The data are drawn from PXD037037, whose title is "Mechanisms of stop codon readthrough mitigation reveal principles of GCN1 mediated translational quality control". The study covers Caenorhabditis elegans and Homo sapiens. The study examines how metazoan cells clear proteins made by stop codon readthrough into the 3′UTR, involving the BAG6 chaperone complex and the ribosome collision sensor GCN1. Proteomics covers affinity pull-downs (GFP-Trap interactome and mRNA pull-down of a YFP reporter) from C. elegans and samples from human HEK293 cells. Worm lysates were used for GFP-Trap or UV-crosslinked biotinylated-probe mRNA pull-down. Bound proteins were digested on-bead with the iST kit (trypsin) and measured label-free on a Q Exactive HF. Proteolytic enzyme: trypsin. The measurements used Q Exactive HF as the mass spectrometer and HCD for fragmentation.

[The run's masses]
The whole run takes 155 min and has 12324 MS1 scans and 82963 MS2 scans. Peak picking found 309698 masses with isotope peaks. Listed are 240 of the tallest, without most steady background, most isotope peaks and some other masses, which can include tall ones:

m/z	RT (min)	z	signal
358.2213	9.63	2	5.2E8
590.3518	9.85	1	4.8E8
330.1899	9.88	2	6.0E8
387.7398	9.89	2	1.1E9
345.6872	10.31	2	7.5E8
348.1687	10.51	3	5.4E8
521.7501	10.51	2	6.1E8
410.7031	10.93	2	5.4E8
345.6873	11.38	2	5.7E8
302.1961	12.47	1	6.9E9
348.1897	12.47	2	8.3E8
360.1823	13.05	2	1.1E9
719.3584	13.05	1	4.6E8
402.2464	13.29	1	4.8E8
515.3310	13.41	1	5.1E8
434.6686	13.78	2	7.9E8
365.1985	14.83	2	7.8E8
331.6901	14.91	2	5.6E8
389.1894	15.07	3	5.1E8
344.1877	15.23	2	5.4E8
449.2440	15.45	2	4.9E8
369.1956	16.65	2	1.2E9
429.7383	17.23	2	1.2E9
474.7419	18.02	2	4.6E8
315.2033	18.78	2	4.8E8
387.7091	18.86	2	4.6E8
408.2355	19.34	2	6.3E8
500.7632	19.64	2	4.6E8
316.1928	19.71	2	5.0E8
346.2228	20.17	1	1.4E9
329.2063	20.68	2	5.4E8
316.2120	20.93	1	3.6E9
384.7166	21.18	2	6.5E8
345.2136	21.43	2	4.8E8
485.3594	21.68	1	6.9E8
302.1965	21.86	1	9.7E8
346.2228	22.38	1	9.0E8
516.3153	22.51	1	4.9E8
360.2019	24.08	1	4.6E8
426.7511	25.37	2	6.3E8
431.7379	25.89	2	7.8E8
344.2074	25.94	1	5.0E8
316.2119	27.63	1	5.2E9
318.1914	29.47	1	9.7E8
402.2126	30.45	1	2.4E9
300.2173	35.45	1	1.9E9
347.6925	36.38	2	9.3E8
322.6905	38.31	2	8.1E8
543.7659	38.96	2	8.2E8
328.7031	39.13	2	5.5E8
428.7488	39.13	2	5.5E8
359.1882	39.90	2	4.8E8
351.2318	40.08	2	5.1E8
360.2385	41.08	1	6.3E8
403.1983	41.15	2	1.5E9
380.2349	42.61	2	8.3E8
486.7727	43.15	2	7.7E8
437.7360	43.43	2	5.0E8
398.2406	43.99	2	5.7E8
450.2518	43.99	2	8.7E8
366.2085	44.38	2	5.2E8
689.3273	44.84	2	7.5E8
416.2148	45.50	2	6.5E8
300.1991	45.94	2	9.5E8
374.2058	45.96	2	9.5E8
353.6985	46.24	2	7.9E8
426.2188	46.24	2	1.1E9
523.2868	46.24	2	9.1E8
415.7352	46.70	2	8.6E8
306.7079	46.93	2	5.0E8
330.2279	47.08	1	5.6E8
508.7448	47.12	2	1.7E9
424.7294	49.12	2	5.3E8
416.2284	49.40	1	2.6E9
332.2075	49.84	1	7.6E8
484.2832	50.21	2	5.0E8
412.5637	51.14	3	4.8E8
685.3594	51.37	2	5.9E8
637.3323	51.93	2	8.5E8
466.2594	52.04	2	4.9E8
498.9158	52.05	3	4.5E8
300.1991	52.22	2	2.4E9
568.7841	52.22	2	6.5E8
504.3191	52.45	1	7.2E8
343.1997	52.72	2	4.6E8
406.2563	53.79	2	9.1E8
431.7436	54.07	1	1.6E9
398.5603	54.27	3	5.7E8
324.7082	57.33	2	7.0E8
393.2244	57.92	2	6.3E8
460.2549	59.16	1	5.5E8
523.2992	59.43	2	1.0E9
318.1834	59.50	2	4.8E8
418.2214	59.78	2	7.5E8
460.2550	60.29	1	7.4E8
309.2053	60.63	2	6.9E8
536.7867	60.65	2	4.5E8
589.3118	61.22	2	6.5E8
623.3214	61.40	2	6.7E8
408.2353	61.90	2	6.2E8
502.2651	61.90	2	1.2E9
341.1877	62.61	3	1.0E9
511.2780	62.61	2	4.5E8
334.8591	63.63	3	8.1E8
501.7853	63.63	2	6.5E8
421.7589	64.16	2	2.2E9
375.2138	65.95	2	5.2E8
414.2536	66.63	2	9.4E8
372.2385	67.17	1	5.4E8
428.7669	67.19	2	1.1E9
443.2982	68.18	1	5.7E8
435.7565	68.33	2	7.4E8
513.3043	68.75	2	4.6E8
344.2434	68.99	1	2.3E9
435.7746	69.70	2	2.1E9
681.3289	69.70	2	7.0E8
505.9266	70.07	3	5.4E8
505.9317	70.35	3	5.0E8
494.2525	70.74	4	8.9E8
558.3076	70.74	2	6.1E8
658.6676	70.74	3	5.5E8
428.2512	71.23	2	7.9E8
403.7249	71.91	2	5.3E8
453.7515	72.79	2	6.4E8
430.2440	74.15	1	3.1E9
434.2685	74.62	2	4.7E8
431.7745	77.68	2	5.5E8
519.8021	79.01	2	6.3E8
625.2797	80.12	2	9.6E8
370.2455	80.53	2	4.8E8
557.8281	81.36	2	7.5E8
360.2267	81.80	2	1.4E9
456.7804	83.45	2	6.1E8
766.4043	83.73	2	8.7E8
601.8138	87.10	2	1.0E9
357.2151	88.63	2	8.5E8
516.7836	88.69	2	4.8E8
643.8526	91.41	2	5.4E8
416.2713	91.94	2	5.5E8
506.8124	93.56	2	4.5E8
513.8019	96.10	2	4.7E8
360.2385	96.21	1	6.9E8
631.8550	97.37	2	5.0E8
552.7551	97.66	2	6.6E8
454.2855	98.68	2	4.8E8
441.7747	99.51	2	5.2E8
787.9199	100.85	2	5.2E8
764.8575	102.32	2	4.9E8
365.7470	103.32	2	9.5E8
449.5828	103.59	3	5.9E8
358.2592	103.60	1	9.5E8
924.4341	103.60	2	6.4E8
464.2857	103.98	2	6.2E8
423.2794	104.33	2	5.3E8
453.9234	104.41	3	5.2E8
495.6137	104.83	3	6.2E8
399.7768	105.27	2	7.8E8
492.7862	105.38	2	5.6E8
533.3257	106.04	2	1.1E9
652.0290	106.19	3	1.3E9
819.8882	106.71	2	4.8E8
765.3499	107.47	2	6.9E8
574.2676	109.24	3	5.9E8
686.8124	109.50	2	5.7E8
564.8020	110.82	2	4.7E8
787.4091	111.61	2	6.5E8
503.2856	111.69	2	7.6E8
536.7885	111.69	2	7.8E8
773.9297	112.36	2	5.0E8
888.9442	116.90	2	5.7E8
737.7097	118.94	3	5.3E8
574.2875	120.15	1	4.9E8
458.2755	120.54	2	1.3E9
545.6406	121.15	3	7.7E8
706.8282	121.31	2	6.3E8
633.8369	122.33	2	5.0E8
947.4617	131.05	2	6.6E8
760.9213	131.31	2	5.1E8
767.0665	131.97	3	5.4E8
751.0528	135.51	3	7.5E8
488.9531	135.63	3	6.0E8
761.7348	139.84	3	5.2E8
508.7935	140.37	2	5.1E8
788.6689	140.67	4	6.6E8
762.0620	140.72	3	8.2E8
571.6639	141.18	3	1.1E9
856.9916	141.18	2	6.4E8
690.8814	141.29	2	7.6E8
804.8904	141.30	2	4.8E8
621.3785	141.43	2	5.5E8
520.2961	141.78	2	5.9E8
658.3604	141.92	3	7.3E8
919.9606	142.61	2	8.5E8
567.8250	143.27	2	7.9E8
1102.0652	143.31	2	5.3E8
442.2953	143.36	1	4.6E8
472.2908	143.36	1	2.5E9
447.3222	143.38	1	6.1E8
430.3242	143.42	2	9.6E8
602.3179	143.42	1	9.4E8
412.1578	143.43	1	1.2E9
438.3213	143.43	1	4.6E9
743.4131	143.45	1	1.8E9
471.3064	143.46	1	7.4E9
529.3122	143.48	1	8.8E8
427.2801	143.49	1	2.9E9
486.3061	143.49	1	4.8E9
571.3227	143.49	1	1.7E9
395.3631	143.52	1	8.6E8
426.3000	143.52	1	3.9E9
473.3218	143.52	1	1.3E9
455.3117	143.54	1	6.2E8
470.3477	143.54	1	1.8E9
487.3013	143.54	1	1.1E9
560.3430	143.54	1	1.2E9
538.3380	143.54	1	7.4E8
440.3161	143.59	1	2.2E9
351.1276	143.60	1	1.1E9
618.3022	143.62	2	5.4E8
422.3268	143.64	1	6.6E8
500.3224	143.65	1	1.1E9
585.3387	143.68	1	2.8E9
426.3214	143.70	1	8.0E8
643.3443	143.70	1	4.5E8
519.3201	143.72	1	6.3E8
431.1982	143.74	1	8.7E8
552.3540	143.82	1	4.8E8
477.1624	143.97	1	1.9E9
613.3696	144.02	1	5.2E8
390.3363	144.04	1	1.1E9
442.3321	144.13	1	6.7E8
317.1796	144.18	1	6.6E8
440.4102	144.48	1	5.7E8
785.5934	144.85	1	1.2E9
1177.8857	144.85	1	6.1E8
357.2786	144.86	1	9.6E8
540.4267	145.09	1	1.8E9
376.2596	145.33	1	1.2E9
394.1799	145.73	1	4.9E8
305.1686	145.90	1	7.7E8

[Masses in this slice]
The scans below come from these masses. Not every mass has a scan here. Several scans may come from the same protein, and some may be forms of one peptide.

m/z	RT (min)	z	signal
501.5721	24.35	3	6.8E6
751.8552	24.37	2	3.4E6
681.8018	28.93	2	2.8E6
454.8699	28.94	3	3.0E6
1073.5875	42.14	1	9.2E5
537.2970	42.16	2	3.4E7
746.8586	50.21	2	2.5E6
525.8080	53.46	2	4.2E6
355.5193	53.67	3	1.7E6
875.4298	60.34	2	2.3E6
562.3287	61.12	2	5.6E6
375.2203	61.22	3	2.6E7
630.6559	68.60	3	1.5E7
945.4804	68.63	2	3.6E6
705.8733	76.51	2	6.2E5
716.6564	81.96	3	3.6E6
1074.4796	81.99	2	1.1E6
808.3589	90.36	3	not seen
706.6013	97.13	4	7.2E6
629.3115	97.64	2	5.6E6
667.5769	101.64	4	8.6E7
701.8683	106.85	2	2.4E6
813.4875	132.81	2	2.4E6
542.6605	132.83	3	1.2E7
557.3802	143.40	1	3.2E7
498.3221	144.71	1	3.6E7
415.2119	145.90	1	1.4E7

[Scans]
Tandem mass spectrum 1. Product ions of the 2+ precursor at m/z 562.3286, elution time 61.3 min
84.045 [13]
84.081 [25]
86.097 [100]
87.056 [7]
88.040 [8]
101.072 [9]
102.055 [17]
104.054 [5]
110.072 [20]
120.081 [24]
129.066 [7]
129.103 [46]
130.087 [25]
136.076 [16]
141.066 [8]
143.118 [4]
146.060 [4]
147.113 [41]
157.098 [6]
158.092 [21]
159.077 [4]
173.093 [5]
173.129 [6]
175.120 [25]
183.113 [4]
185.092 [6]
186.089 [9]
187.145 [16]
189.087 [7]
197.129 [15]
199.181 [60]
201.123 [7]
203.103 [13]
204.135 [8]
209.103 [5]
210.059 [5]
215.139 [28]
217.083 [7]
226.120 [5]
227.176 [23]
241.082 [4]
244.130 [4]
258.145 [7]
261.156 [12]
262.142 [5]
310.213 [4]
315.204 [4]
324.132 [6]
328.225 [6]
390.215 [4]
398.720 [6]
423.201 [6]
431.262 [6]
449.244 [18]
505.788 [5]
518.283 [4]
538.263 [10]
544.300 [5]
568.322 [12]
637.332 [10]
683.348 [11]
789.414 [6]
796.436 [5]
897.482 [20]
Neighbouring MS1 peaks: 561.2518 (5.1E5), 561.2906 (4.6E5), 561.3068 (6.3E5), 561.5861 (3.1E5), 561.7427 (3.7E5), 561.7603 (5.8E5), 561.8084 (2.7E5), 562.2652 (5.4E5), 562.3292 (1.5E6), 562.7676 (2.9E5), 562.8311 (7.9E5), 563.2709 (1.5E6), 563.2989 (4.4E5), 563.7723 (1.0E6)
Likeliest peptide: LLTLDHAVNK
How sure: secure
Runners-up: none
Labelled peaks: 147.113 y1+ +K | 261.156 y2+ +N | 431.262 y4+ +AV | 568.322 y5+ +H | 683.348 y6+ +D | 796.436 y7+ +L | 398.720 y7++ | 897.482 y8+ +T | 449.244 y8++ | 505.788 y9++ +L | 227.176 b2+ +LL | 328.225 b3+ +T | 129.103 y1-H2O+ | 130.087 y1-NH3+ | 244.130 y2-NH3+ | 310.213 b3-H2O+ | 199.181 a2+ | 187.145 LT-CO internal | 197.129 LT-H2O internal | 209.103 HA internal | 215.139 LT internal | 324.132 DHA internal | 423.201 DHAV internal | 84.081 immonium K-NH3 | 86.097 immonium L/I | 87.056 immonium N | 88.040 immonium D | 110.072 immonium H

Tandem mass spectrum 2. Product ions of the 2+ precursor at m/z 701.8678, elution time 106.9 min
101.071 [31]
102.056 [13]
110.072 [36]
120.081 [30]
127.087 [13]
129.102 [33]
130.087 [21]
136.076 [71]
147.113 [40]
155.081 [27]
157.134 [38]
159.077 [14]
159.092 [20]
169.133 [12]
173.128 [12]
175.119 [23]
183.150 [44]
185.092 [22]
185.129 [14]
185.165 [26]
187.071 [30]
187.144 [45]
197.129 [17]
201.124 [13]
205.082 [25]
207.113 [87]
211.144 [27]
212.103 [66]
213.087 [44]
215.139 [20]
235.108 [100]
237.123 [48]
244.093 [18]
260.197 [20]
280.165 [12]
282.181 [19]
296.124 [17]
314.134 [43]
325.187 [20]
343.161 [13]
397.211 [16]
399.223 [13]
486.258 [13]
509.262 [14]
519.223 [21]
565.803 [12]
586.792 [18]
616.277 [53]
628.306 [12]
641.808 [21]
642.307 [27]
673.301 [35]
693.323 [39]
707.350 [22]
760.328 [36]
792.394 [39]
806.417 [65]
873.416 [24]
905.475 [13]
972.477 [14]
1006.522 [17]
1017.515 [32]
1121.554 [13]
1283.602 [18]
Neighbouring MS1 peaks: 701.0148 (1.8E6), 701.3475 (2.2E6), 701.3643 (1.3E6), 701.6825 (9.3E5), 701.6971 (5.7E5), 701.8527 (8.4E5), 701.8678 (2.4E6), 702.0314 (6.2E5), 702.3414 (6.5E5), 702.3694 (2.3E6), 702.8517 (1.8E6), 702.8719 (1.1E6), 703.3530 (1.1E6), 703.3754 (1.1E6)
Likeliest peptide: ALPDTIVGC(+57.02)TDLK
How sure: secure
Runners-up: none
Labelled peaks: 147.113 y1+ +K | 260.197 y2+ +L | 693.323 y6+ | 792.394 y7+ +V | 905.475 y8+ +I | 1006.522 y9+ +T | 1121.554 y10+ +D | 185.129 b2+ +AL | 282.181 b3+ +P | 397.211 b4+ +D | 129.102 y1-H2O+ | 130.087 y1-NH3+ | 157.134 a2+

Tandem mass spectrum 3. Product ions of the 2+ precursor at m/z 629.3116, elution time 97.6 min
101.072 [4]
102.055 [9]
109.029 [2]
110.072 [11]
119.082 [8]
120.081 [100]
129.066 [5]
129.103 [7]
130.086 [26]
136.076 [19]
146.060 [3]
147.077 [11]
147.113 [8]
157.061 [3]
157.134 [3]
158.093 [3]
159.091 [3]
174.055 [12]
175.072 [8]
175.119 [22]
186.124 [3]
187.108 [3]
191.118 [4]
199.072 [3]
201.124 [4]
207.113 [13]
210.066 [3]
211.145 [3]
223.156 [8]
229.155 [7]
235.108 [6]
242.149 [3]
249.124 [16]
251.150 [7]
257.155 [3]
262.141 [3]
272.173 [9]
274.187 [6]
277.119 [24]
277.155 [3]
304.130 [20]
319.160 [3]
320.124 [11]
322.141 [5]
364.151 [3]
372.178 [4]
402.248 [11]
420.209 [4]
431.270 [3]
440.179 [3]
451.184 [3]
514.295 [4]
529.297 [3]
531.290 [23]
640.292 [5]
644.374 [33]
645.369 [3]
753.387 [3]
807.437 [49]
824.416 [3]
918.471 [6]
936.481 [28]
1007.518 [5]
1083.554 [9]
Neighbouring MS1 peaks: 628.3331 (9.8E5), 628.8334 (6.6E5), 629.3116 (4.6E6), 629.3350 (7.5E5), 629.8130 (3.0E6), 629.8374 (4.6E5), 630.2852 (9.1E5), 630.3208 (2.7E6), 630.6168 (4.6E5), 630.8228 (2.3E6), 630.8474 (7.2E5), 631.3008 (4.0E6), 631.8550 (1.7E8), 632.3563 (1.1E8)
Likeliest peptide: SSFEYLEQVR
How sure: secure
Runners-up: none
Labelled peaks: 175.119 y1+ +R | 274.187 y2+ +V | 402.248 y3+ +Q | 531.290 y4+ +E | 644.374 y5+ +L | 807.437 y6+ +Y | 936.481 y7+ +E | 1083.554 y8+ +F | 175.072 b2+ +SS | 322.141 b3+ +F | 451.184 b4+ +E | 158.093 y1-NH3+ | 918.471 y7-H2O+ | 157.061 b2-H2O+ | 304.130 b3-H2O+ | 147.077 a2+ | 207.113 SF-CO internal | 235.108 SF internal | 249.124 FE-CO internal | 277.119 FE internal | 277.155 YL internal | 364.151 SFE internal | 101.072 immonium Q | 102.055 immonium E | 120.081 immonium F | 136.076 immonium Y

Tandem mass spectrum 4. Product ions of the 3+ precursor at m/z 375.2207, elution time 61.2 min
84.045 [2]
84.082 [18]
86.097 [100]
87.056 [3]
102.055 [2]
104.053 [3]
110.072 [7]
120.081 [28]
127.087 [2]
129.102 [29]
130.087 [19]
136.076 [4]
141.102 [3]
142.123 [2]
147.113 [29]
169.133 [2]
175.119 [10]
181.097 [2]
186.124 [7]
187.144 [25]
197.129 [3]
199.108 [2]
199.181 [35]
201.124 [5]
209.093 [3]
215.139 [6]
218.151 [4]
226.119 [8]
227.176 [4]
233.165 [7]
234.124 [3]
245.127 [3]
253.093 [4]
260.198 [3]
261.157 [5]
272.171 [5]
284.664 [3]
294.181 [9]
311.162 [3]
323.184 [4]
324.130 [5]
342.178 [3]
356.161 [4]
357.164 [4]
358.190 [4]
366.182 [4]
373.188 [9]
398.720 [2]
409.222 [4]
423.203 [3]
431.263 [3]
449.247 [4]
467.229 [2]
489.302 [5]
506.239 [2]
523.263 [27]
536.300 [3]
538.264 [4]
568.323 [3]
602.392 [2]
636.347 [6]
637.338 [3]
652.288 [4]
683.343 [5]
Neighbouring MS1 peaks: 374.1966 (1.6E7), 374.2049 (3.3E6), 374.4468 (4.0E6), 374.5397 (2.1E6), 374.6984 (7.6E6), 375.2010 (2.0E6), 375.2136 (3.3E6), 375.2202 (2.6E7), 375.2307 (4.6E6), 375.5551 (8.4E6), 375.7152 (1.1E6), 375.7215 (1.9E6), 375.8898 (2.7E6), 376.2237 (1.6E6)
Same neutral mass as scan 1, in a different charge state and at about the same time. Shared peaks include scan 1's b2+, y1+, y2+, y4+, y5+, y6+, y7++ and y8++.
Likeliest peptide: LLTLDHAVNK
How sure: secure
Runners-up: none
Labelled peaks: 147.113 y1+ +K | 261.157 y2+ +N | 431.263 y4+ +AV | 568.323 y5+ +H | 284.664 y5++ | 683.343 y6+ +D | 342.178 y6++ | 398.720 y7++ +L | 449.247 y8++ +T | 227.176 b2+ +LL | 129.102 y1-H2O+ | 130.087 y1-NH3+ | 199.181 a2+ | 187.144 LT-CO internal | 197.129 LT-H2O internal | 215.139 LT internal | 253.093 DH internal | 324.130 DHA internal | 423.203 DHAV internal | 467.229 TLDH internal | 84.082 immonium K-NH3 | 86.097 immonium L/I | 87.056 immonium N | 110.072 immonium H

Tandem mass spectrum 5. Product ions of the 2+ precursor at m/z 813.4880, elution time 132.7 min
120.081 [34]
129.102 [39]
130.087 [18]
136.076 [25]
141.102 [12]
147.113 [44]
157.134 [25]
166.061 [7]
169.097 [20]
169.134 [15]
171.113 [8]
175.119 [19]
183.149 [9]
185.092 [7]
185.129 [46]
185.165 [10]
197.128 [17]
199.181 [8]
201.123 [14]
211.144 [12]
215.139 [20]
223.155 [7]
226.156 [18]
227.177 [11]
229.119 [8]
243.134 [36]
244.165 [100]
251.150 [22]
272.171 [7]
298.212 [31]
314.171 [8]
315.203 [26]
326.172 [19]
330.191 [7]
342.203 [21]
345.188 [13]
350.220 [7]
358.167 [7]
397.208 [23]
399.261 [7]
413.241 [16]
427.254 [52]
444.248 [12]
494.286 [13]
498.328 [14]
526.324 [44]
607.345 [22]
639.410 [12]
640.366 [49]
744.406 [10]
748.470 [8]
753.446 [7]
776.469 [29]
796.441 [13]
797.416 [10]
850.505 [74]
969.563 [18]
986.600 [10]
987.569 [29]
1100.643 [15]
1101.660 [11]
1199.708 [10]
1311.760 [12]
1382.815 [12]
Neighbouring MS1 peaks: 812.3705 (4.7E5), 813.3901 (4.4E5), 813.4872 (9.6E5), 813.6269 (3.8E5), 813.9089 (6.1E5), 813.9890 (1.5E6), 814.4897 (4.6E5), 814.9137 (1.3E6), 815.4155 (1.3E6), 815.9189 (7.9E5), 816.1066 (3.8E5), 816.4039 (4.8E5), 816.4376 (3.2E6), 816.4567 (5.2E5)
Likeliest peptide: ALLEVIHPLPVEAPK
How sure: secure
Runners-up: none
Labelled peaks: 147.113 y1+ +K | 244.165 y2+ +P | 315.203 y3+ +A | 444.248 y4+ +E | 640.366 y6+ +PV | 753.446 y7+ +L | 850.505 y8+ +P | 987.569 y9+ +H | 494.286 y9++ | 1100.643 y10+ +I | 1199.708 y11+ +V | 185.129 b2+ +AL | 298.212 b3+ +L | 427.254 b4+ +E | 526.324 b5+ +V | 639.410 b6+ +I | 776.469 b7+ +H | 986.600 b9+ +PL | 1311.760 b12+ +PVE | 1382.815 b13+ +A | 129.102 y1-H2O+ | 130.087 y1-NH3+ | 226.156 y2-H2O+ | 969.563 y9-H2O+ | 157.134 a2+ | 399.261 a4+ | 498.328 a5+ | 748.470 a7+ | 141.102 AP-CO internal | 169.097 AP internal | 169.134 PV-CO internal | 183.149 PL-CO internal | 197.128 PV internal | 199.181 LL-CO internal | 201.123 EV-CO internal | 211.144 PL internal | 215.139 LE-CO internal | 223.155 IH-CO internal | 227.177 LL internal | 229.119 EV internal | 243.134 LE internal | 251.150 IH internal | 326.172 PVE internal | 342.203 LEV internal | 350.220 VIH internal | 397.208 PVEA internal | 607.345 PLPVEA internal

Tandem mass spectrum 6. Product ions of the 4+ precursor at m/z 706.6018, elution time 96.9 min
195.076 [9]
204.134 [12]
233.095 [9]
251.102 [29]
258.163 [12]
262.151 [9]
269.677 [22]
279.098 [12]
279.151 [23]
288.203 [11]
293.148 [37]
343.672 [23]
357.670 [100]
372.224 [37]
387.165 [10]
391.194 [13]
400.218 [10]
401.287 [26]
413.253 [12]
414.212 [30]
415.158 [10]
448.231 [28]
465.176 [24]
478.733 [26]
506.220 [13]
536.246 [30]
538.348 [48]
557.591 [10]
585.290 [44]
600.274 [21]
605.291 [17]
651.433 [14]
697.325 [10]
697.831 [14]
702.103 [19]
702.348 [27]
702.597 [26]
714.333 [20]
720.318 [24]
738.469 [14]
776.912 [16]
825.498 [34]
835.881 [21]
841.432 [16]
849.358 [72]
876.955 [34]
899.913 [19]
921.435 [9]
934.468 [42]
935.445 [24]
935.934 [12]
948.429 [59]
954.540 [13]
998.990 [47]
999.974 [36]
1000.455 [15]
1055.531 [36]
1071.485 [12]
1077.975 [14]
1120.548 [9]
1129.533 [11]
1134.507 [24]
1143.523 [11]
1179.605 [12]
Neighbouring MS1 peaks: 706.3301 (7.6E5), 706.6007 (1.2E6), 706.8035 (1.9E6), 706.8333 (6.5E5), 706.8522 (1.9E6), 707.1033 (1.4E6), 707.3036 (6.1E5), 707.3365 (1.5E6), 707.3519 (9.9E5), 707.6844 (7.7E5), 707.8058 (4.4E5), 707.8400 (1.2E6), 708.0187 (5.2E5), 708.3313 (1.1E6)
Likeliest peptide: RYQHELEDAEGRADQAESSLHLIR
How sure: secure
Runners-up: none
Labelled peaks: 288.203 y2+ +IR | 401.287 y3+ +L | 538.348 y4+ +H | 269.677 y4++ | 651.433 y5+ +L | 738.469 y6+ +S | 825.498 y7+ +S | 413.253 y7++ | 954.540 y8+ +E | 776.912 y14++ | 841.432 y15++ +E | 876.955 y16++ +A | 934.468 y17++ +D | 998.990 y18++ +E | 1055.531 y19++ +L | 448.231 b3+ +RYQ | 585.290 b4+ +H | 293.148 b4++ | 714.333 b5+ +E | 357.670 b5++ | 414.212 b6++ +L | 478.733 b7++ +E | 1071.485 b8+ +D | 536.246 b8++ | 835.881 b14++ | 557.591 b14+++ | 899.913 b15++ +Q | 600.274 b15+++ | 1143.523 b20++ | 1077.975 b19-H2O++ | 702.103 prec-H2O++++ | 702.348 prec-NH3++++ | 702.597 prec-NH3++++ 13C

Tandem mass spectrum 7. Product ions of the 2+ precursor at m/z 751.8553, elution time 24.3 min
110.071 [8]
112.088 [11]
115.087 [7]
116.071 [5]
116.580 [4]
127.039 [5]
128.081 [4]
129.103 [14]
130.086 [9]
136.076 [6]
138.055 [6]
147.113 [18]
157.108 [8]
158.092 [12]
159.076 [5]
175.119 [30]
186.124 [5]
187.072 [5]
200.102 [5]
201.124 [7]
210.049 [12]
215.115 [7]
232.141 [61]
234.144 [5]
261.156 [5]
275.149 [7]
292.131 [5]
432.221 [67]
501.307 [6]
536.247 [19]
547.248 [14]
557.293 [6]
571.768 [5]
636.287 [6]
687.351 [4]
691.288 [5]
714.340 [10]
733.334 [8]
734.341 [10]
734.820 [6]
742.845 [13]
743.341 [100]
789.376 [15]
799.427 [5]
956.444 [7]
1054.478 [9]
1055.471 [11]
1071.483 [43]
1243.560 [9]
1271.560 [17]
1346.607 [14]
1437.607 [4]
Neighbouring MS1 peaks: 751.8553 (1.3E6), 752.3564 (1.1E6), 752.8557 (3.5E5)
Compared with scan 6, this peptide measures about 1320.68 Da lighter. The peaks in common include scan 6's b5+, b8+ and b8++.
Likeliest peptide: RYQHELEDAEGR
How sure: secure
Runners-up: none
Labelled peaks: 175.119 y1+ +R | 232.141 y2+ +G | 432.221 y4+ +AE | 547.248 y5+ +D | 789.376 y7+ +LE | 1055.471 y9+ +HE | 1346.607 y11+ +YQ | 714.340 b5+ | 956.444 b7+ +LE | 1071.483 b8+ +D | 536.247 b8++ | 571.768 b9++ +A | 1271.560 b10+ +E | 636.287 b10++ | 157.108 y1-H2O+ | 158.092 y1-NH3+ | 215.115 y2-NH3+ | 1054.478 b8-NH3+ | 742.845 prec-H2O++ | 743.341 prec-NH3++ | 159.076 DA-CO internal | 187.072 DA internal | 292.131 YQ internal | 110.071 immonium H | 112.088 immonium R-NH3 | 136.076 immonium Y

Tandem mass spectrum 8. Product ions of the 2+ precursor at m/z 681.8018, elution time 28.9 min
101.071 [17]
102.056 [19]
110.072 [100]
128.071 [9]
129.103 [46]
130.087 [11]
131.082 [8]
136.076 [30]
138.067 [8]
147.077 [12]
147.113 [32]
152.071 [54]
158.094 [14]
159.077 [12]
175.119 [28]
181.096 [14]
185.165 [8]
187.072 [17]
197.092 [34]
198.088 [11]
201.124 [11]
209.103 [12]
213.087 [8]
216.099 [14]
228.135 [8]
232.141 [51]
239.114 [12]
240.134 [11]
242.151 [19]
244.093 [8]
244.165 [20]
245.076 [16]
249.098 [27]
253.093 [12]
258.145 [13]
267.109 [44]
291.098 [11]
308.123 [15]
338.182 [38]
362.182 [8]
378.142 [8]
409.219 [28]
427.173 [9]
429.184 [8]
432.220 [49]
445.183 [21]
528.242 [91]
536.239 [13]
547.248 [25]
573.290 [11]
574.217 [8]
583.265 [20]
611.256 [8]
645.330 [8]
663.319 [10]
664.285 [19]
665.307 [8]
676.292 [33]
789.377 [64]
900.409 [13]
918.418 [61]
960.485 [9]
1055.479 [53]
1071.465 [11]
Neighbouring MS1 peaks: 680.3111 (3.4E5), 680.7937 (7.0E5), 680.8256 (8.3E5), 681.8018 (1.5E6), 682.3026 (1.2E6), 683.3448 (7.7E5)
Likeliest peptide: none found

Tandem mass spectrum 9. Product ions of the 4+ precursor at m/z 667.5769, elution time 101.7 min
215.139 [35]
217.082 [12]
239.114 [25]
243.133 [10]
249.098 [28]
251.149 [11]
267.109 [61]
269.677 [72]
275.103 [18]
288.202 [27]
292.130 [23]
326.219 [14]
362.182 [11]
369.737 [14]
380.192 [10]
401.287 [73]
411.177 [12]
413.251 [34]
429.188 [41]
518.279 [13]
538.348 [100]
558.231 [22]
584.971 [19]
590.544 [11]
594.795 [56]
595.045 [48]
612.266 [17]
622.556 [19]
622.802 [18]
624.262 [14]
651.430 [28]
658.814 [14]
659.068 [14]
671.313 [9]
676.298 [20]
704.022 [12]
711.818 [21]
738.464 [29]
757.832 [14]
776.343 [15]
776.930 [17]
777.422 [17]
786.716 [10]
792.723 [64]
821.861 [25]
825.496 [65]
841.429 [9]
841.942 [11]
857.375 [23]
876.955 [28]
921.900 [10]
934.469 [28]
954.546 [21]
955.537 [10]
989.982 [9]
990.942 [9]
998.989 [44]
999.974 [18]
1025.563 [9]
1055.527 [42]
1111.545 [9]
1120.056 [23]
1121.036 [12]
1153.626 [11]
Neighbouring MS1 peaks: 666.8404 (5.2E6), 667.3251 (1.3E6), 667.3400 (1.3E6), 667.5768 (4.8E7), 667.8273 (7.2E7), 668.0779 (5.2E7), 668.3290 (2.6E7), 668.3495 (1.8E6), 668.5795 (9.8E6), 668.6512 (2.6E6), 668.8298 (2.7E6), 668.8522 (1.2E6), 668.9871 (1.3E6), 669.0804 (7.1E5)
Relative to scan 6, the neutral mass is about 156.10 Da lighter. The peaks in common include scan 6's y7+, y7++, y8+, y15++, y16++, y17++, y18++ and y19++. Shifted by that mass, divided by the ion's charge: scan 6's b3+ to 292.130 (b2+ here), b4+ to 429.188 (b3+ here), b5+ to 558.231 (b4+ here), b14++ to 757.832 (b13++ here), b15++ to 821.861 (b14++ here).
Likeliest peptide: YQHELEDAEGRADQAESSLHLIR
How sure: secure
Runners-up: none
Labelled peaks: 288.202 y2+ +IR | 401.287 y3+ +L | 538.348 y4+ +H | 269.677 y4++ | 651.430 y5+ +L | 326.219 y5++ | 738.464 y6+ +S | 369.737 y6++ | 825.496 y7+ +S | 413.251 y7++ | 954.546 y8+ +E | 1025.563 y9+ +A | 1153.626 y10+ +Q | 518.279 y14+++ | 841.429 y15++ +E | 876.955 y16++ +A | 584.971 y16+++ | 934.469 y17++ +D | 998.989 y18++ +E | 1055.527 y19++ +L | 704.022 y19+++ | 1120.056 y20++ +E | 792.723 y21+++ +H | 594.795 y21++++ | 292.130 b2+ +YQ | 429.188 b3+ +H | 558.231 b4+ +E | 671.313 b5+ +L | 757.832 b13++ | 821.861 b14++ +Q | 857.375 b15++ +A | 921.900 b16++ +E | 989.982 y18-H2O++ | 1111.545 y20-NH3++ | 275.103 b2-NH3+ | 411.177 b3-H2O+ | 215.139 EL-CO internal | 217.082 ES internal | 239.114 HE-CO internal | 243.133 EL internal | 249.098 HE-H2O internal | 251.149 LH internal | 267.109 HE internal | 362.182 HEL-H2O internal | 380.192 HEL internal | 595.045 y21++++ 13C

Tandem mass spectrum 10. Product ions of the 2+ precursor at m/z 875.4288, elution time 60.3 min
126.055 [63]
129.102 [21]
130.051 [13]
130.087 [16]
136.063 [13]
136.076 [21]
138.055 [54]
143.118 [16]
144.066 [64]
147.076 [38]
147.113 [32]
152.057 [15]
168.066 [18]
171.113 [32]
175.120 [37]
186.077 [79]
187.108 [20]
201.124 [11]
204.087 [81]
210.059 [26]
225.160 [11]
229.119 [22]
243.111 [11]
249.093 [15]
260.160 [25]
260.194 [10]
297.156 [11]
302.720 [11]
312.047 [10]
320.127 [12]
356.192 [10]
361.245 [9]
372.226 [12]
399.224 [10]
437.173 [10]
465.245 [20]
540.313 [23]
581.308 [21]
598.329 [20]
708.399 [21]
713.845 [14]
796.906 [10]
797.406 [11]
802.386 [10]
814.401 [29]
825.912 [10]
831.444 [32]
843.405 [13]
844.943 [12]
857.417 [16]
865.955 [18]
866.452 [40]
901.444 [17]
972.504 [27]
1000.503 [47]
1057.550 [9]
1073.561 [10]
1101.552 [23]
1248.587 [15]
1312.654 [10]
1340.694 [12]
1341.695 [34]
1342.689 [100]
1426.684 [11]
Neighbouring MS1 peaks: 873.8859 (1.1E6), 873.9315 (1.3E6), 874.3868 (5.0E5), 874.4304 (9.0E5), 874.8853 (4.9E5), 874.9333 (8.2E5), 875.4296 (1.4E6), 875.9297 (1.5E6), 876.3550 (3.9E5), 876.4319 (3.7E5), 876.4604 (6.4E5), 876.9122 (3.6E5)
Likeliest peptide: RQLAESESVTM(+15.99)QNLQ
How sure: secure
Runners-up: none
Labelled peaks: 147.076 y1+ +Q | 260.160 y2+ +L | 598.329 b5+ | 814.401 b7+ +SE | 901.444 b8+ +S | 1000.503 b9+ +V | 1101.552 b10+ +T | 1248.587 b11+ +M(+15.99) | 802.386 b14++ +QNL | 130.051 y1-NH3+ | 356.192 y3-H2O+ | 581.308 b5-NH3+ | 1312.654 b12-CH4SO+ | 1426.684 b13-CH4SO+ | 972.504 a9+ | 1073.561 a10+

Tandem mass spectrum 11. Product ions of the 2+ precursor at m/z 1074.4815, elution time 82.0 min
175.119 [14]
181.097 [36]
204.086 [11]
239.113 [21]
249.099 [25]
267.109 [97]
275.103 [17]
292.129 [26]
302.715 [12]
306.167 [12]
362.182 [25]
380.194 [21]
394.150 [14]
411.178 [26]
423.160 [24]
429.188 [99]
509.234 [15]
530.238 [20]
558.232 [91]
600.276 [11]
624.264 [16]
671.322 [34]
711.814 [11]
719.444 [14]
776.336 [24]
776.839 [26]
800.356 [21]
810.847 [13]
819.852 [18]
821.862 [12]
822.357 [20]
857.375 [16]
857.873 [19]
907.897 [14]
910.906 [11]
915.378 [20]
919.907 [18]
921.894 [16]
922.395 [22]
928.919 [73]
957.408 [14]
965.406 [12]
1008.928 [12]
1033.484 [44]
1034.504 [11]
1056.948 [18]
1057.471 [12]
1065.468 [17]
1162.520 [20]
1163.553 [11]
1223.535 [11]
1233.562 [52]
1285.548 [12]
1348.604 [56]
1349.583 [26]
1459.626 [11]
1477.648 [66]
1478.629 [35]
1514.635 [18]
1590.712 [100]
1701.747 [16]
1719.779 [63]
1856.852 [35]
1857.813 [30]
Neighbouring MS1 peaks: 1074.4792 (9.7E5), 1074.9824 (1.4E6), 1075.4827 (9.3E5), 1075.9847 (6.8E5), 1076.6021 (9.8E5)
Relative to scan 9, this peptide measures about 519.33 Da lighter. Recurring here: that scan's b2+, b3+, b4+, b5+, b14++, b15++ and b16++. Moved by the same mass: that scan's y7+ to 306.167 (y3+ here).
Likeliest peptide: YQHELEDAEGRADQAESSL
How sure: secure
Runners-up: none
Labelled peaks: 306.167 y3+ +SSL | 1033.484 y10+ | 1162.520 y11+ +E | 1233.562 y12+ +A | 1348.604 y13+ +D | 1477.648 y14+ +E | 1590.712 y15+ +L | 1719.779 y16+ +E | 1856.852 y17+ +H | 928.919 y17++ | 292.129 b2+ +YQ | 429.188 b3+ +H | 558.232 b4+ +E | 671.322 b5+ +L | 800.356 b6+ +E | 915.378 b7+ +D | 1514.635 b13+ | 821.862 b14++ +Q | 857.375 b15++ +A | 921.894 b16++ +E | 965.406 b17++ +S | 1008.928 b18++ +S | 1459.626 y14-H2O+ | 1701.747 y16-H2O+ | 919.907 y17-H2O++ | 275.103 b2-NH3+ | 411.178 b3-H2O+ | 530.238 a4+ | 1065.468 prec-H2O++ | 239.113 HE-CO internal | 249.099 HE-H2O internal | 267.109 HE internal | 362.182 HEL-H2O internal | 380.194 HEL internal | 509.234 HELE internal | 822.357 b14++ 13C | 857.873 b15++ 13C | 922.395 b16++ 13C

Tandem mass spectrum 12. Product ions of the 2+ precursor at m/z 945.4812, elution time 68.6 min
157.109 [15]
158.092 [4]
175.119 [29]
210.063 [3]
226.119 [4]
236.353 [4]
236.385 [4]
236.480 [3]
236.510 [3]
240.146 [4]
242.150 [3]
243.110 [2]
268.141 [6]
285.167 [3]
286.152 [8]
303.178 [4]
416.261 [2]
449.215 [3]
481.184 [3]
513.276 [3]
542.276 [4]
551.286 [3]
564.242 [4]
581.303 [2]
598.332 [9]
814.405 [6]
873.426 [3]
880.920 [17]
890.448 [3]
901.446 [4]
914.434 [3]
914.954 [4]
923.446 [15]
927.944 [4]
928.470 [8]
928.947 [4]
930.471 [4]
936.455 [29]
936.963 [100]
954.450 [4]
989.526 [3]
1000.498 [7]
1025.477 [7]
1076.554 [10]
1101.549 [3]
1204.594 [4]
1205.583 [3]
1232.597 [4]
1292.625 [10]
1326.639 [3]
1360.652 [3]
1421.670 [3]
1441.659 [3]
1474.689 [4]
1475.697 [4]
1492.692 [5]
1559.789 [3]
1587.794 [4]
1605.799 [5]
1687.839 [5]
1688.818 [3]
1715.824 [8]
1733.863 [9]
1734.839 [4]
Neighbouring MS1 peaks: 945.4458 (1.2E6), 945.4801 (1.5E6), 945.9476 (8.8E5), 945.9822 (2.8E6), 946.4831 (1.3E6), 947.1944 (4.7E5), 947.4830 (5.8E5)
Against scan 10, this peptide measures about 140.10 Da heavier. Shared peaks include that scan's b5+, b7+, b8+, b9+ and b10+.
Likeliest peptide: RQLAESESVTMQNLQR
How sure: secure
Runners-up: none
Labelled peaks: 175.119 y1+ +R | 303.178 y2+ +Q | 416.261 y3+ +L | 890.448 y7+ | 989.526 y8+ +V | 1076.554 y9+ +S | 1205.583 y10+ +E | 1292.625 y11+ +S | 1421.670 y12+ +E | 1492.692 y13+ +A | 1605.799 y14+ +L | 1733.863 y15+ +Q | 285.167 b2+ +RQ | 598.332 b5+ +LAE | 814.405 b7+ +SE | 901.446 b8+ +S | 1000.498 b9+ +V | 1101.549 b10+ +T | 551.286 b10++ | 1232.597 b11+ +M | 1360.652 b12+ +Q | 1474.689 b13+ +N | 1587.794 b14+ +L | 1715.824 b15+ +Q | 157.109 y1-H2O+ | 158.092 y1-NH3+ | 286.152 y2-NH3+ | 513.276 y4-NH3+ | 873.426 y7-NH3+ | 1475.697 y13-NH3+ | 268.141 b2-NH3+ | 581.303 b5-NH3+ | 542.276 b10-H2O++ | 1204.594 a11+ | 1559.789 a14+ | 1687.839 a15+ | 936.455 prec-H2O++ | 936.963 prec-NH3++ | 242.150 QL internal | 243.110 QN internal

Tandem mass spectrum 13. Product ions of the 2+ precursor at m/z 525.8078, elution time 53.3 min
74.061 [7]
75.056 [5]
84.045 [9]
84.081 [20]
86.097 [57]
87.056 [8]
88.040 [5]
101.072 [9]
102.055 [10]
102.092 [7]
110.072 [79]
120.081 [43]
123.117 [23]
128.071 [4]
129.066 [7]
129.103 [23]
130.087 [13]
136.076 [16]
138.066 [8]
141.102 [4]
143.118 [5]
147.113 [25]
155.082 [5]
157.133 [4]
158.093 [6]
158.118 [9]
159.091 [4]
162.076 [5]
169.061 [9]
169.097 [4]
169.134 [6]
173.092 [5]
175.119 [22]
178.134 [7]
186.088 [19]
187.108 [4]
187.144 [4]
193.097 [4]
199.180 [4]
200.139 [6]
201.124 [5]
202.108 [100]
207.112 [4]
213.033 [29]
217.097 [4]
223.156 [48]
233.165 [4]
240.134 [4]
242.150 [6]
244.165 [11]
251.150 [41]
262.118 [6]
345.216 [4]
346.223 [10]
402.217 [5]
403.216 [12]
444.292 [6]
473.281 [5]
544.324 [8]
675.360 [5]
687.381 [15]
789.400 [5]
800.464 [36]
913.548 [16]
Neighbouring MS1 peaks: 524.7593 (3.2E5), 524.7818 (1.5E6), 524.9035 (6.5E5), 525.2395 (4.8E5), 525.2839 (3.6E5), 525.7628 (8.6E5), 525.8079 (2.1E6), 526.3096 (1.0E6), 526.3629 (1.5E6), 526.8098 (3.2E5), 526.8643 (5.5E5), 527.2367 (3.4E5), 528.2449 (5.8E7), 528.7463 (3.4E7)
Likeliest peptide: HLINEVVAR
How sure: secure
Runners-up: none
Labelled peaks: 175.119 y1+ +R | 444.292 y4+ +VVA | 687.381 y6+ +NE | 800.464 y7+ +I | 913.548 y8+ +L | 251.150 b2+ +HL | 158.093 y1-NH3+ | 346.223 b3-H2O+ | 223.156 a2+ | 84.045 immonium E-H2O | 86.097 immonium L/I | 87.056 immonium N | 102.055 immonium E | 110.072 immonium H

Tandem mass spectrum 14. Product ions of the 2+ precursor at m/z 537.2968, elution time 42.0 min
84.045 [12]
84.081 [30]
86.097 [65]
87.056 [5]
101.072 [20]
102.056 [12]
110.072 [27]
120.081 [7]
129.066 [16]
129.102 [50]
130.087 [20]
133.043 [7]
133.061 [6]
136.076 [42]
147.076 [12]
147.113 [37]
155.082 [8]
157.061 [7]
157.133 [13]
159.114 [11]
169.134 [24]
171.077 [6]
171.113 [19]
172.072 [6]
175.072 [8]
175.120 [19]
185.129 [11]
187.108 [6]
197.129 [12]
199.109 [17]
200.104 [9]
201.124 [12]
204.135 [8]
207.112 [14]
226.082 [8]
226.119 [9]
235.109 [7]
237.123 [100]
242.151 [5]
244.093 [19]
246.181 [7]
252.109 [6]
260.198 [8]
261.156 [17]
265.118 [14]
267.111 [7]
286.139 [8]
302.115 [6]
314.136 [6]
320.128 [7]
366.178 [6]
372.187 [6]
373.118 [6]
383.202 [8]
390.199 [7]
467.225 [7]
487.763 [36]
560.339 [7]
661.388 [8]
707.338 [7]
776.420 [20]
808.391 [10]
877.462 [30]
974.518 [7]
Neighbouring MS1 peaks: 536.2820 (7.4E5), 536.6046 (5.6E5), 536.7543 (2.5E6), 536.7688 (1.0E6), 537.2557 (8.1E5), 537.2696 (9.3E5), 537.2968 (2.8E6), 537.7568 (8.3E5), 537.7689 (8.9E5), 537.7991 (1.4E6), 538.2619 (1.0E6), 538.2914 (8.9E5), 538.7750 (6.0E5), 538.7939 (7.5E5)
Likeliest peptide: VPTDTATQLK
How sure: secure
Runners-up: none
Labelled peaks: 147.113 y1+ +K | 260.198 y2+ +L | 560.339 y5+ +ATQ | 661.388 y6+ +T | 776.420 y7+ +D | 877.462 y8+ +T | 974.518 y9+ +P | 487.763 y9++ | 197.129 b2+ +VP | 129.102 y1-H2O+ | 130.087 y1-NH3+ | 169.134 a2+ | 314.136 PTD internal | 84.045 immonium Q-NH3 | 84.081 immonium K-NH3 | 86.097 immonium L/I | 101.072 immonium Q

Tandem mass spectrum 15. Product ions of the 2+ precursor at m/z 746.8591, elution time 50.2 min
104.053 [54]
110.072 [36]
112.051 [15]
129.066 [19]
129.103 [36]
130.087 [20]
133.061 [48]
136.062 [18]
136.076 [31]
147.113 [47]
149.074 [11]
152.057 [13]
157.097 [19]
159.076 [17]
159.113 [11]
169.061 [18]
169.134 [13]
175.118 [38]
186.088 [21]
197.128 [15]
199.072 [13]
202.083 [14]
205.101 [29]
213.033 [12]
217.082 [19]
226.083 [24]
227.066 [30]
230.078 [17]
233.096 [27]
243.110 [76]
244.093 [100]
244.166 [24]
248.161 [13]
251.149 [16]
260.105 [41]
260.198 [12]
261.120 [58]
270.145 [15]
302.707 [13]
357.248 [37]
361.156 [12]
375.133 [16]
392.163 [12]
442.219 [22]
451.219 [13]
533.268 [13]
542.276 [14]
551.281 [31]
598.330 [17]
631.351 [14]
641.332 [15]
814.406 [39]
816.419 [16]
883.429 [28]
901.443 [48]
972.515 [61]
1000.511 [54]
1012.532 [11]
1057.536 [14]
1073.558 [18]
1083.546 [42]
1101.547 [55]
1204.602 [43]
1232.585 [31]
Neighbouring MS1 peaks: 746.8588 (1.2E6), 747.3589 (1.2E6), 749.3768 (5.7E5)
Compared with scan 12, this peptide measures about 397.24 Da lighter. Shared peaks include that scan's b5+, b7+, b8+, b9+, b10+, b10++ and b11+.
Likeliest peptide: RQLAESESVTMQN
How sure: secure
Runners-up: none
Labelled peaks: 133.061 y1+ +N | 261.120 y2+ +Q | 392.163 y3+ +M | 598.330 b5+ | 814.406 b7+ +SE | 901.443 b8+ +S | 451.219 b8++ | 1000.511 b9+ +V | 1101.547 b10+ +T | 551.281 b10++ | 1232.585 b11+ +M | 243.110 y2-H2O+ | 244.093 y2-NH3+ | 375.133 y3-NH3+ | 883.429 b8-H2O+ | 442.219 b8-H2O++ | 1083.546 b10-H2O+ | 542.276 b10-H2O++ | 972.515 a9+ | 1073.558 a10+ | 1204.602 a11+ | 361.156 TMQ internal | 104.053 immonium M

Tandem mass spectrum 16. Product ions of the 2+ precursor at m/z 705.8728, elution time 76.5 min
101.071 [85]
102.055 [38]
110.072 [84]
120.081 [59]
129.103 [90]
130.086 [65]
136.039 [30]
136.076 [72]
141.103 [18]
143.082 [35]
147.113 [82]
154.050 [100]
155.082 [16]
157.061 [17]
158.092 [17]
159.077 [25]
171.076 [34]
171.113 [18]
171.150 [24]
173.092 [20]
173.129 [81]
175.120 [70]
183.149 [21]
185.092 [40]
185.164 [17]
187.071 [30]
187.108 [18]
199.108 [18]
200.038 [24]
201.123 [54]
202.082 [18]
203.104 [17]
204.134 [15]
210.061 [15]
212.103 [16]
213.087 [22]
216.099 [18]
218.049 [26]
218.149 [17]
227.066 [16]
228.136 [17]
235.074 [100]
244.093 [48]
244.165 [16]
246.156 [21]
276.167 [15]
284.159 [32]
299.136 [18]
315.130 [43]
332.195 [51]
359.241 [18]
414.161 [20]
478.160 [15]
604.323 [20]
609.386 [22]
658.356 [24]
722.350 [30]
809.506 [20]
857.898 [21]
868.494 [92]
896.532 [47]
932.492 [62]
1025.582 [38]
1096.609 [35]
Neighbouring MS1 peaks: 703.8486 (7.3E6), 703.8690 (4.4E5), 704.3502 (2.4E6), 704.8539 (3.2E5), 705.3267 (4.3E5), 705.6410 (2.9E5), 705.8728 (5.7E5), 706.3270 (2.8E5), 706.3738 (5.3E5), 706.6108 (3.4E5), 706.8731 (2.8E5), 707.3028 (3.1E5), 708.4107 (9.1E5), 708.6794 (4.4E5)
Likeliest peptide: ADQAESSLHLIRA
How sure: secure
Runners-up: none
Labelled peaks: 246.156 y2+ +RA | 359.241 y3+ +I | 609.386 y5+ +HL | 809.506 y7+ +SL | 896.532 y8+ +S | 1025.582 y9+ +E | 1096.609 y10+ +A | 187.071 b2+ +AD | 315.130 b3+ +Q | 604.323 y11-NH3++ | 159.077 a2+ | 101.071 immonium Q | 102.055 immonium E | 110.072 immonium H

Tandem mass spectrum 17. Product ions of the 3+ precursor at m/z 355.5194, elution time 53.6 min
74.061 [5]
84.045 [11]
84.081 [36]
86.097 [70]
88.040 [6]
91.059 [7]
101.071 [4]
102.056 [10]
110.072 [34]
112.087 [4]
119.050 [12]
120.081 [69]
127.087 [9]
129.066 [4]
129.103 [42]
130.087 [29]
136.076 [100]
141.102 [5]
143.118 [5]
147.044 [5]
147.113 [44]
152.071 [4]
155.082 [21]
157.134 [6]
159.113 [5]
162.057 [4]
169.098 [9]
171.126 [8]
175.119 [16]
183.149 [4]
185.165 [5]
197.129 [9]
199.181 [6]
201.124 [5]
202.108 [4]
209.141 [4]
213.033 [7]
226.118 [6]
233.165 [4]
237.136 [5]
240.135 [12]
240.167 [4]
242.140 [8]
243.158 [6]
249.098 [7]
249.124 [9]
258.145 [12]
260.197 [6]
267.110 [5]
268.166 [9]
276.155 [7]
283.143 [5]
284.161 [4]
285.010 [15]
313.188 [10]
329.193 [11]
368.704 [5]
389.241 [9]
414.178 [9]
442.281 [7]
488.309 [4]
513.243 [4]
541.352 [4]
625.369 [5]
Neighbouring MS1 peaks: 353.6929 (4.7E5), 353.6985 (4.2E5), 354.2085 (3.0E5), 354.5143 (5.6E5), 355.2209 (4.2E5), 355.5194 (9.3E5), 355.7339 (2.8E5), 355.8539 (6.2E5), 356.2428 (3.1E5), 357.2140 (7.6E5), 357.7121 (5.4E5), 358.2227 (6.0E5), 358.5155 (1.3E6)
Likeliest peptide: YFEHVIEK
How sure: secure
Runners-up: none
Labelled peaks: 147.113 y1+ +K | 74.061 y1++ | 276.155 y2+ +E | 389.241 y3+ +I | 488.309 y4+ +V | 625.369 y5+ +H | 313.188 y5++ | 129.103 y1-H2O+ | 130.087 y1-NH3+ | 258.145 y2-H2O+ | 368.704 y6-H2O++ | 283.143 a2+ | 209.141 HV-CO internal | 237.136 HV internal | 249.098 EH-H2O internal | 267.110 EH internal | 414.178 FEH internal | 513.243 FEHV internal | 84.045 immonium E-H2O | 84.081 immonium K-NH3 | 86.097 immonium L/I | 102.056 immonium E | 110.072 immonium H | 120.081 immonium F | 136.076 immonium Y

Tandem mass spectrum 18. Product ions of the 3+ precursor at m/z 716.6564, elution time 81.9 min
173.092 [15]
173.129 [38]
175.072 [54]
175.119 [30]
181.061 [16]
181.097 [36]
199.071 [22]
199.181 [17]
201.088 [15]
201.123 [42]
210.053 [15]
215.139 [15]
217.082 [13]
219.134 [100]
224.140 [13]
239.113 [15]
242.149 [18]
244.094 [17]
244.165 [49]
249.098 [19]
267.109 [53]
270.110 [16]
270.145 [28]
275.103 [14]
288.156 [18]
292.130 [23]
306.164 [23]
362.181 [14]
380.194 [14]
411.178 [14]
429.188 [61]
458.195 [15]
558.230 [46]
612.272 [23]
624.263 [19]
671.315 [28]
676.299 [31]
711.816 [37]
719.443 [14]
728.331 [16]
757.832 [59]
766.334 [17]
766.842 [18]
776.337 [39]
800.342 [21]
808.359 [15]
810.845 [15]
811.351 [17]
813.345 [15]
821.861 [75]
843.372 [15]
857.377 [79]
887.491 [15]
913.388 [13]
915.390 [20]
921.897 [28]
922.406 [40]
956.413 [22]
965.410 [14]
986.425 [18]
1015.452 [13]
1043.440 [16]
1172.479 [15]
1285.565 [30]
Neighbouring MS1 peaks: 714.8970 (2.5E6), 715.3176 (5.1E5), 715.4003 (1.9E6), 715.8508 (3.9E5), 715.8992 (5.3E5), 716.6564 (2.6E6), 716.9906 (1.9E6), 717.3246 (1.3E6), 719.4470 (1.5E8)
Same neutral mass as scan 11, in a different charge state and at about the same time. Recurring here: that scan's b5+, b6+, b7+, b14++, b15++, b16++, b17++ and y3+.
Likeliest peptide: YQHELEDAEGRADQAESSL
How sure: secure
Runners-up: none
Labelled peaks: 219.134 y2+ +SL | 306.164 y3+ +S | 292.130 b2+ +YQ | 429.188 b3+ +H | 558.230 b4+ +E | 671.315 b5+ +L | 800.342 b6+ +E | 915.390 b7+ +D | 458.195 b7++ | 986.425 b8+ +A | 1172.479 b10+ +EG | 757.832 b13++ +RAD | 821.861 b14++ +Q | 857.377 b15++ +A | 921.897 b16++ +E | 965.410 b17++ +S | 201.123 y2-H2O+ | 288.156 y3-H2O+ | 275.103 b2-NH3+ | 411.178 b3-H2O+ | 813.345 b14-NH3++ | 913.388 b16-NH3++ | 956.413 b17-H2O++ | 173.092 AE-CO internal | 175.072 SS internal | 199.071 ES-H2O internal | 201.088 AE internal | 217.082 ES internal | 239.113 HE-CO internal | 244.094 DQ internal | 249.098 HE-H2O internal | 267.109 HE internal | 362.181 HEL-H2O internal | 380.194 HEL internal | 922.406 b16++ 13C

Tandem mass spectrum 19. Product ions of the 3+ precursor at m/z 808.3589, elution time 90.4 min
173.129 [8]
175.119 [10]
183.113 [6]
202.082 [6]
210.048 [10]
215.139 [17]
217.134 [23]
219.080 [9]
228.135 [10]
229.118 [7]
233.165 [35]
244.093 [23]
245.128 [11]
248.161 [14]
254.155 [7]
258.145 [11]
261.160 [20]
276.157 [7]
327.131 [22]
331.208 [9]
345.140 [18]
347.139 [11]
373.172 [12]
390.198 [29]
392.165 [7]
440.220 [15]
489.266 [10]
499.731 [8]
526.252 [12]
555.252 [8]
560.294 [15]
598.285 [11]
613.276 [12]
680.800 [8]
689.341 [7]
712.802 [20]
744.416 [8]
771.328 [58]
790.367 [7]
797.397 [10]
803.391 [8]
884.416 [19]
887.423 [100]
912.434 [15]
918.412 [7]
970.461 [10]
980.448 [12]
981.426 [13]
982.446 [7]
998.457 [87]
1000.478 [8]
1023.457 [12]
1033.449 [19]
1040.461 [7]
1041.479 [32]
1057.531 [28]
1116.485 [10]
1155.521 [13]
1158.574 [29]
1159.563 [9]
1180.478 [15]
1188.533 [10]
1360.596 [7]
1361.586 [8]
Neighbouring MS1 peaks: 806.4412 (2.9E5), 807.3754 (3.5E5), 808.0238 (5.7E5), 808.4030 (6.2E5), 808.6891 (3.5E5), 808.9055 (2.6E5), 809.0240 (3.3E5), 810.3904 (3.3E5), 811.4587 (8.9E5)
Likeliest peptide: RPADDTDLNPFM(+15.99)DDNEAVNEK with an M+1 precursor
How sure: secure
Runners-up: none
Labelled peaks: 276.157 y2+ +EK | 390.198 y3+ +N | 489.266 y4+ +V | 560.294 y5+ +A | 689.341 y6+ +E | 803.391 y7+ +N | 918.412 y8+ +D | 1033.449 y9+ +D | 1180.478 y10+ +M(+15.99) | 712.802 y12++ +PF | 440.220 b4+ | 555.252 b5+ +D | 771.328 b7+ +TD | 884.416 b8+ +L | 998.457 b9+ +N | 499.731 b9++ | 258.145 y2-H2O+ | 373.172 y3-NH3+ | 1116.485 y10-CH4SO+ | 1360.596 y12-CH4SO+ | 680.800 y12-CH4SO++ | 980.448 b9-H2O+ | 981.426 b9-NH3+ | 613.276 b11-NH3++ | 970.461 a9+ | 392.165 PFM(+15.99) internal

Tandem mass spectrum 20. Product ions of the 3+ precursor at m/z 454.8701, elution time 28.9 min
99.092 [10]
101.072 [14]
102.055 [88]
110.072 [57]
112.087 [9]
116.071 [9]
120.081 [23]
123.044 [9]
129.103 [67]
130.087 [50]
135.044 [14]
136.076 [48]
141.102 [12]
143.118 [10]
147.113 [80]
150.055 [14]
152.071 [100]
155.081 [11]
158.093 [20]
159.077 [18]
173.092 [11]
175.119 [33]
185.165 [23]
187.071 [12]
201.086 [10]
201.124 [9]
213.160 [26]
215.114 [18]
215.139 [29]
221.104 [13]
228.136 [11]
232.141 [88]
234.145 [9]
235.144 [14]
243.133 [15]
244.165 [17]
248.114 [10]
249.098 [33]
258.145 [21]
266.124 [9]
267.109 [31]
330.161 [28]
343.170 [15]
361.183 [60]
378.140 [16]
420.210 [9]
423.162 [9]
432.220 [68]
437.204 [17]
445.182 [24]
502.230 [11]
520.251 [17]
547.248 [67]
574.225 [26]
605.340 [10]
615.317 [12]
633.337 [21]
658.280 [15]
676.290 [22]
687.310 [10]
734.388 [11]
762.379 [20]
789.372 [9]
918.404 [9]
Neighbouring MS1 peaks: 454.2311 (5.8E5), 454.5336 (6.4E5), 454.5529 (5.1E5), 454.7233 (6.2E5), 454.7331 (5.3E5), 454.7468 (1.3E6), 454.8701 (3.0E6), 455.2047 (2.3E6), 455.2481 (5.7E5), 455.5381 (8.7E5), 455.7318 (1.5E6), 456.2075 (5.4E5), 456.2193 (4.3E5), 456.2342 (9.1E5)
Compared with scan 7, this peptide measures about 140.11 Da lighter. The peaks in common include that scan's y1+, y2+, y4+, y5+ and y7+. Moved by the same mass: scan 7's b5+ to 574.225 (b4+ here).
Likeliest peptide: YQH(+15.99)ELEDAEGR
How sure: favoured
Runners-up: none
Labelled peaks: 175.119 y1+ +R | 232.141 y2+ +G | 361.183 y3+ +E | 432.220 y4+ +A | 547.248 y5+ +D | 676.290 y6+ +E | 789.372 y7+ +L | 445.182 b3+ +YQH(+15.99) | 574.225 b4+ +E | 687.310 b5+ +L | 158.093 y1-NH3+ | 215.114 y2-NH3+ | 343.170 y3-H2O+ | 658.280 y6-H2O+ | 101.072 immonium Q | 102.055 immonium E | 110.072 immonium H | 112.087 immonium R-NH3 | 136.076 immonium Y

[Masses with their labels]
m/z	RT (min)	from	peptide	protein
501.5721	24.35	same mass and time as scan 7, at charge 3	RYQHELEDAEGR	unc-15
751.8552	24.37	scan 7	RYQHELEDAEGR	unc-15
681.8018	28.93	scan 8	not assigned	-
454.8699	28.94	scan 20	YQH(+15.99)ELEDAEGR (uncertain)	unc-15, if the peptide is right
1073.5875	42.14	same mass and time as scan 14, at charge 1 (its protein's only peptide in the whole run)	VPTDTATQLK	C27B7.9 (rests on one peptide)
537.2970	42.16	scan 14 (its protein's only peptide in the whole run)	VPTDTATQLK	C27B7.9 (rests on one peptide)
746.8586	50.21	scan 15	RQLAESESVTMQN	unc-15
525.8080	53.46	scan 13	HLINEVVAR	fubl-1
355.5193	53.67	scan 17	YFEHVIEK	lex-1
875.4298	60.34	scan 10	RQLAESESVTM(+15.99)QNLQ	unc-15
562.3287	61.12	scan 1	LLTLDHAVNK	nog-1
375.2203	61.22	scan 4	LLTLDHAVNK	nog-1
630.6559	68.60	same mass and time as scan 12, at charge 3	RQLAESESVTMQNLQR	unc-15
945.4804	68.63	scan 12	RQLAESESVTMQNLQR	unc-15
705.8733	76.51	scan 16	ADQAESSLHLIRA	unc-15
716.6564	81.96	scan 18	YQHELEDAEGRADQAESSL	unc-15
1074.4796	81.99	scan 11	YQHELEDAEGRADQAESSL	unc-15
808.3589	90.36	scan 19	RPADDTDLNPFM(+15.99)DDNEAVNEK with an M+1 precursor	fubl-1
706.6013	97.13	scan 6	RYQHELEDAEGRADQAESSLHLIR	unc-15
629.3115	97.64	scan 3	SSFEYLEQVR	nog-1
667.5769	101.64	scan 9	YQHELEDAEGRADQAESSLHLIR	unc-15
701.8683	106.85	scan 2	ALPDTIVGC(+57.02)TDLK	Disease resistance R13L4/SHOC-2-like LRR domain-containing protein (Q23526)
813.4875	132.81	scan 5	ALLEVIHPLPVEAPK	twf-2
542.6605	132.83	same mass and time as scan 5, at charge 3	ALLEVIHPLPVEAPK	twf-2
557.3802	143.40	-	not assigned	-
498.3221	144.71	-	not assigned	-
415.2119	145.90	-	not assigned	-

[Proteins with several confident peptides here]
- Scans 1, 3 and 4: 2 peptides of Nucleolar GTP-binding protein 1 (nog-1, O44411). These scans cover residues 147-156 and 542-551 of its 681 residues.
- Scans 6, 7, 9, 10, 11, 12, 15, 16 and 18: 8 peptides of Paramyosin (unc-15, P10567). These scans cover residues 808-823 and 826-850 of its 872 residues. Scan 20 may belong here too.
- Scans 13 and 19: 2 peptides of K Homology domain-containing protein (fubl-1, Q17936). These scans cover residues 53-73 and 132-140 of its 611 residues.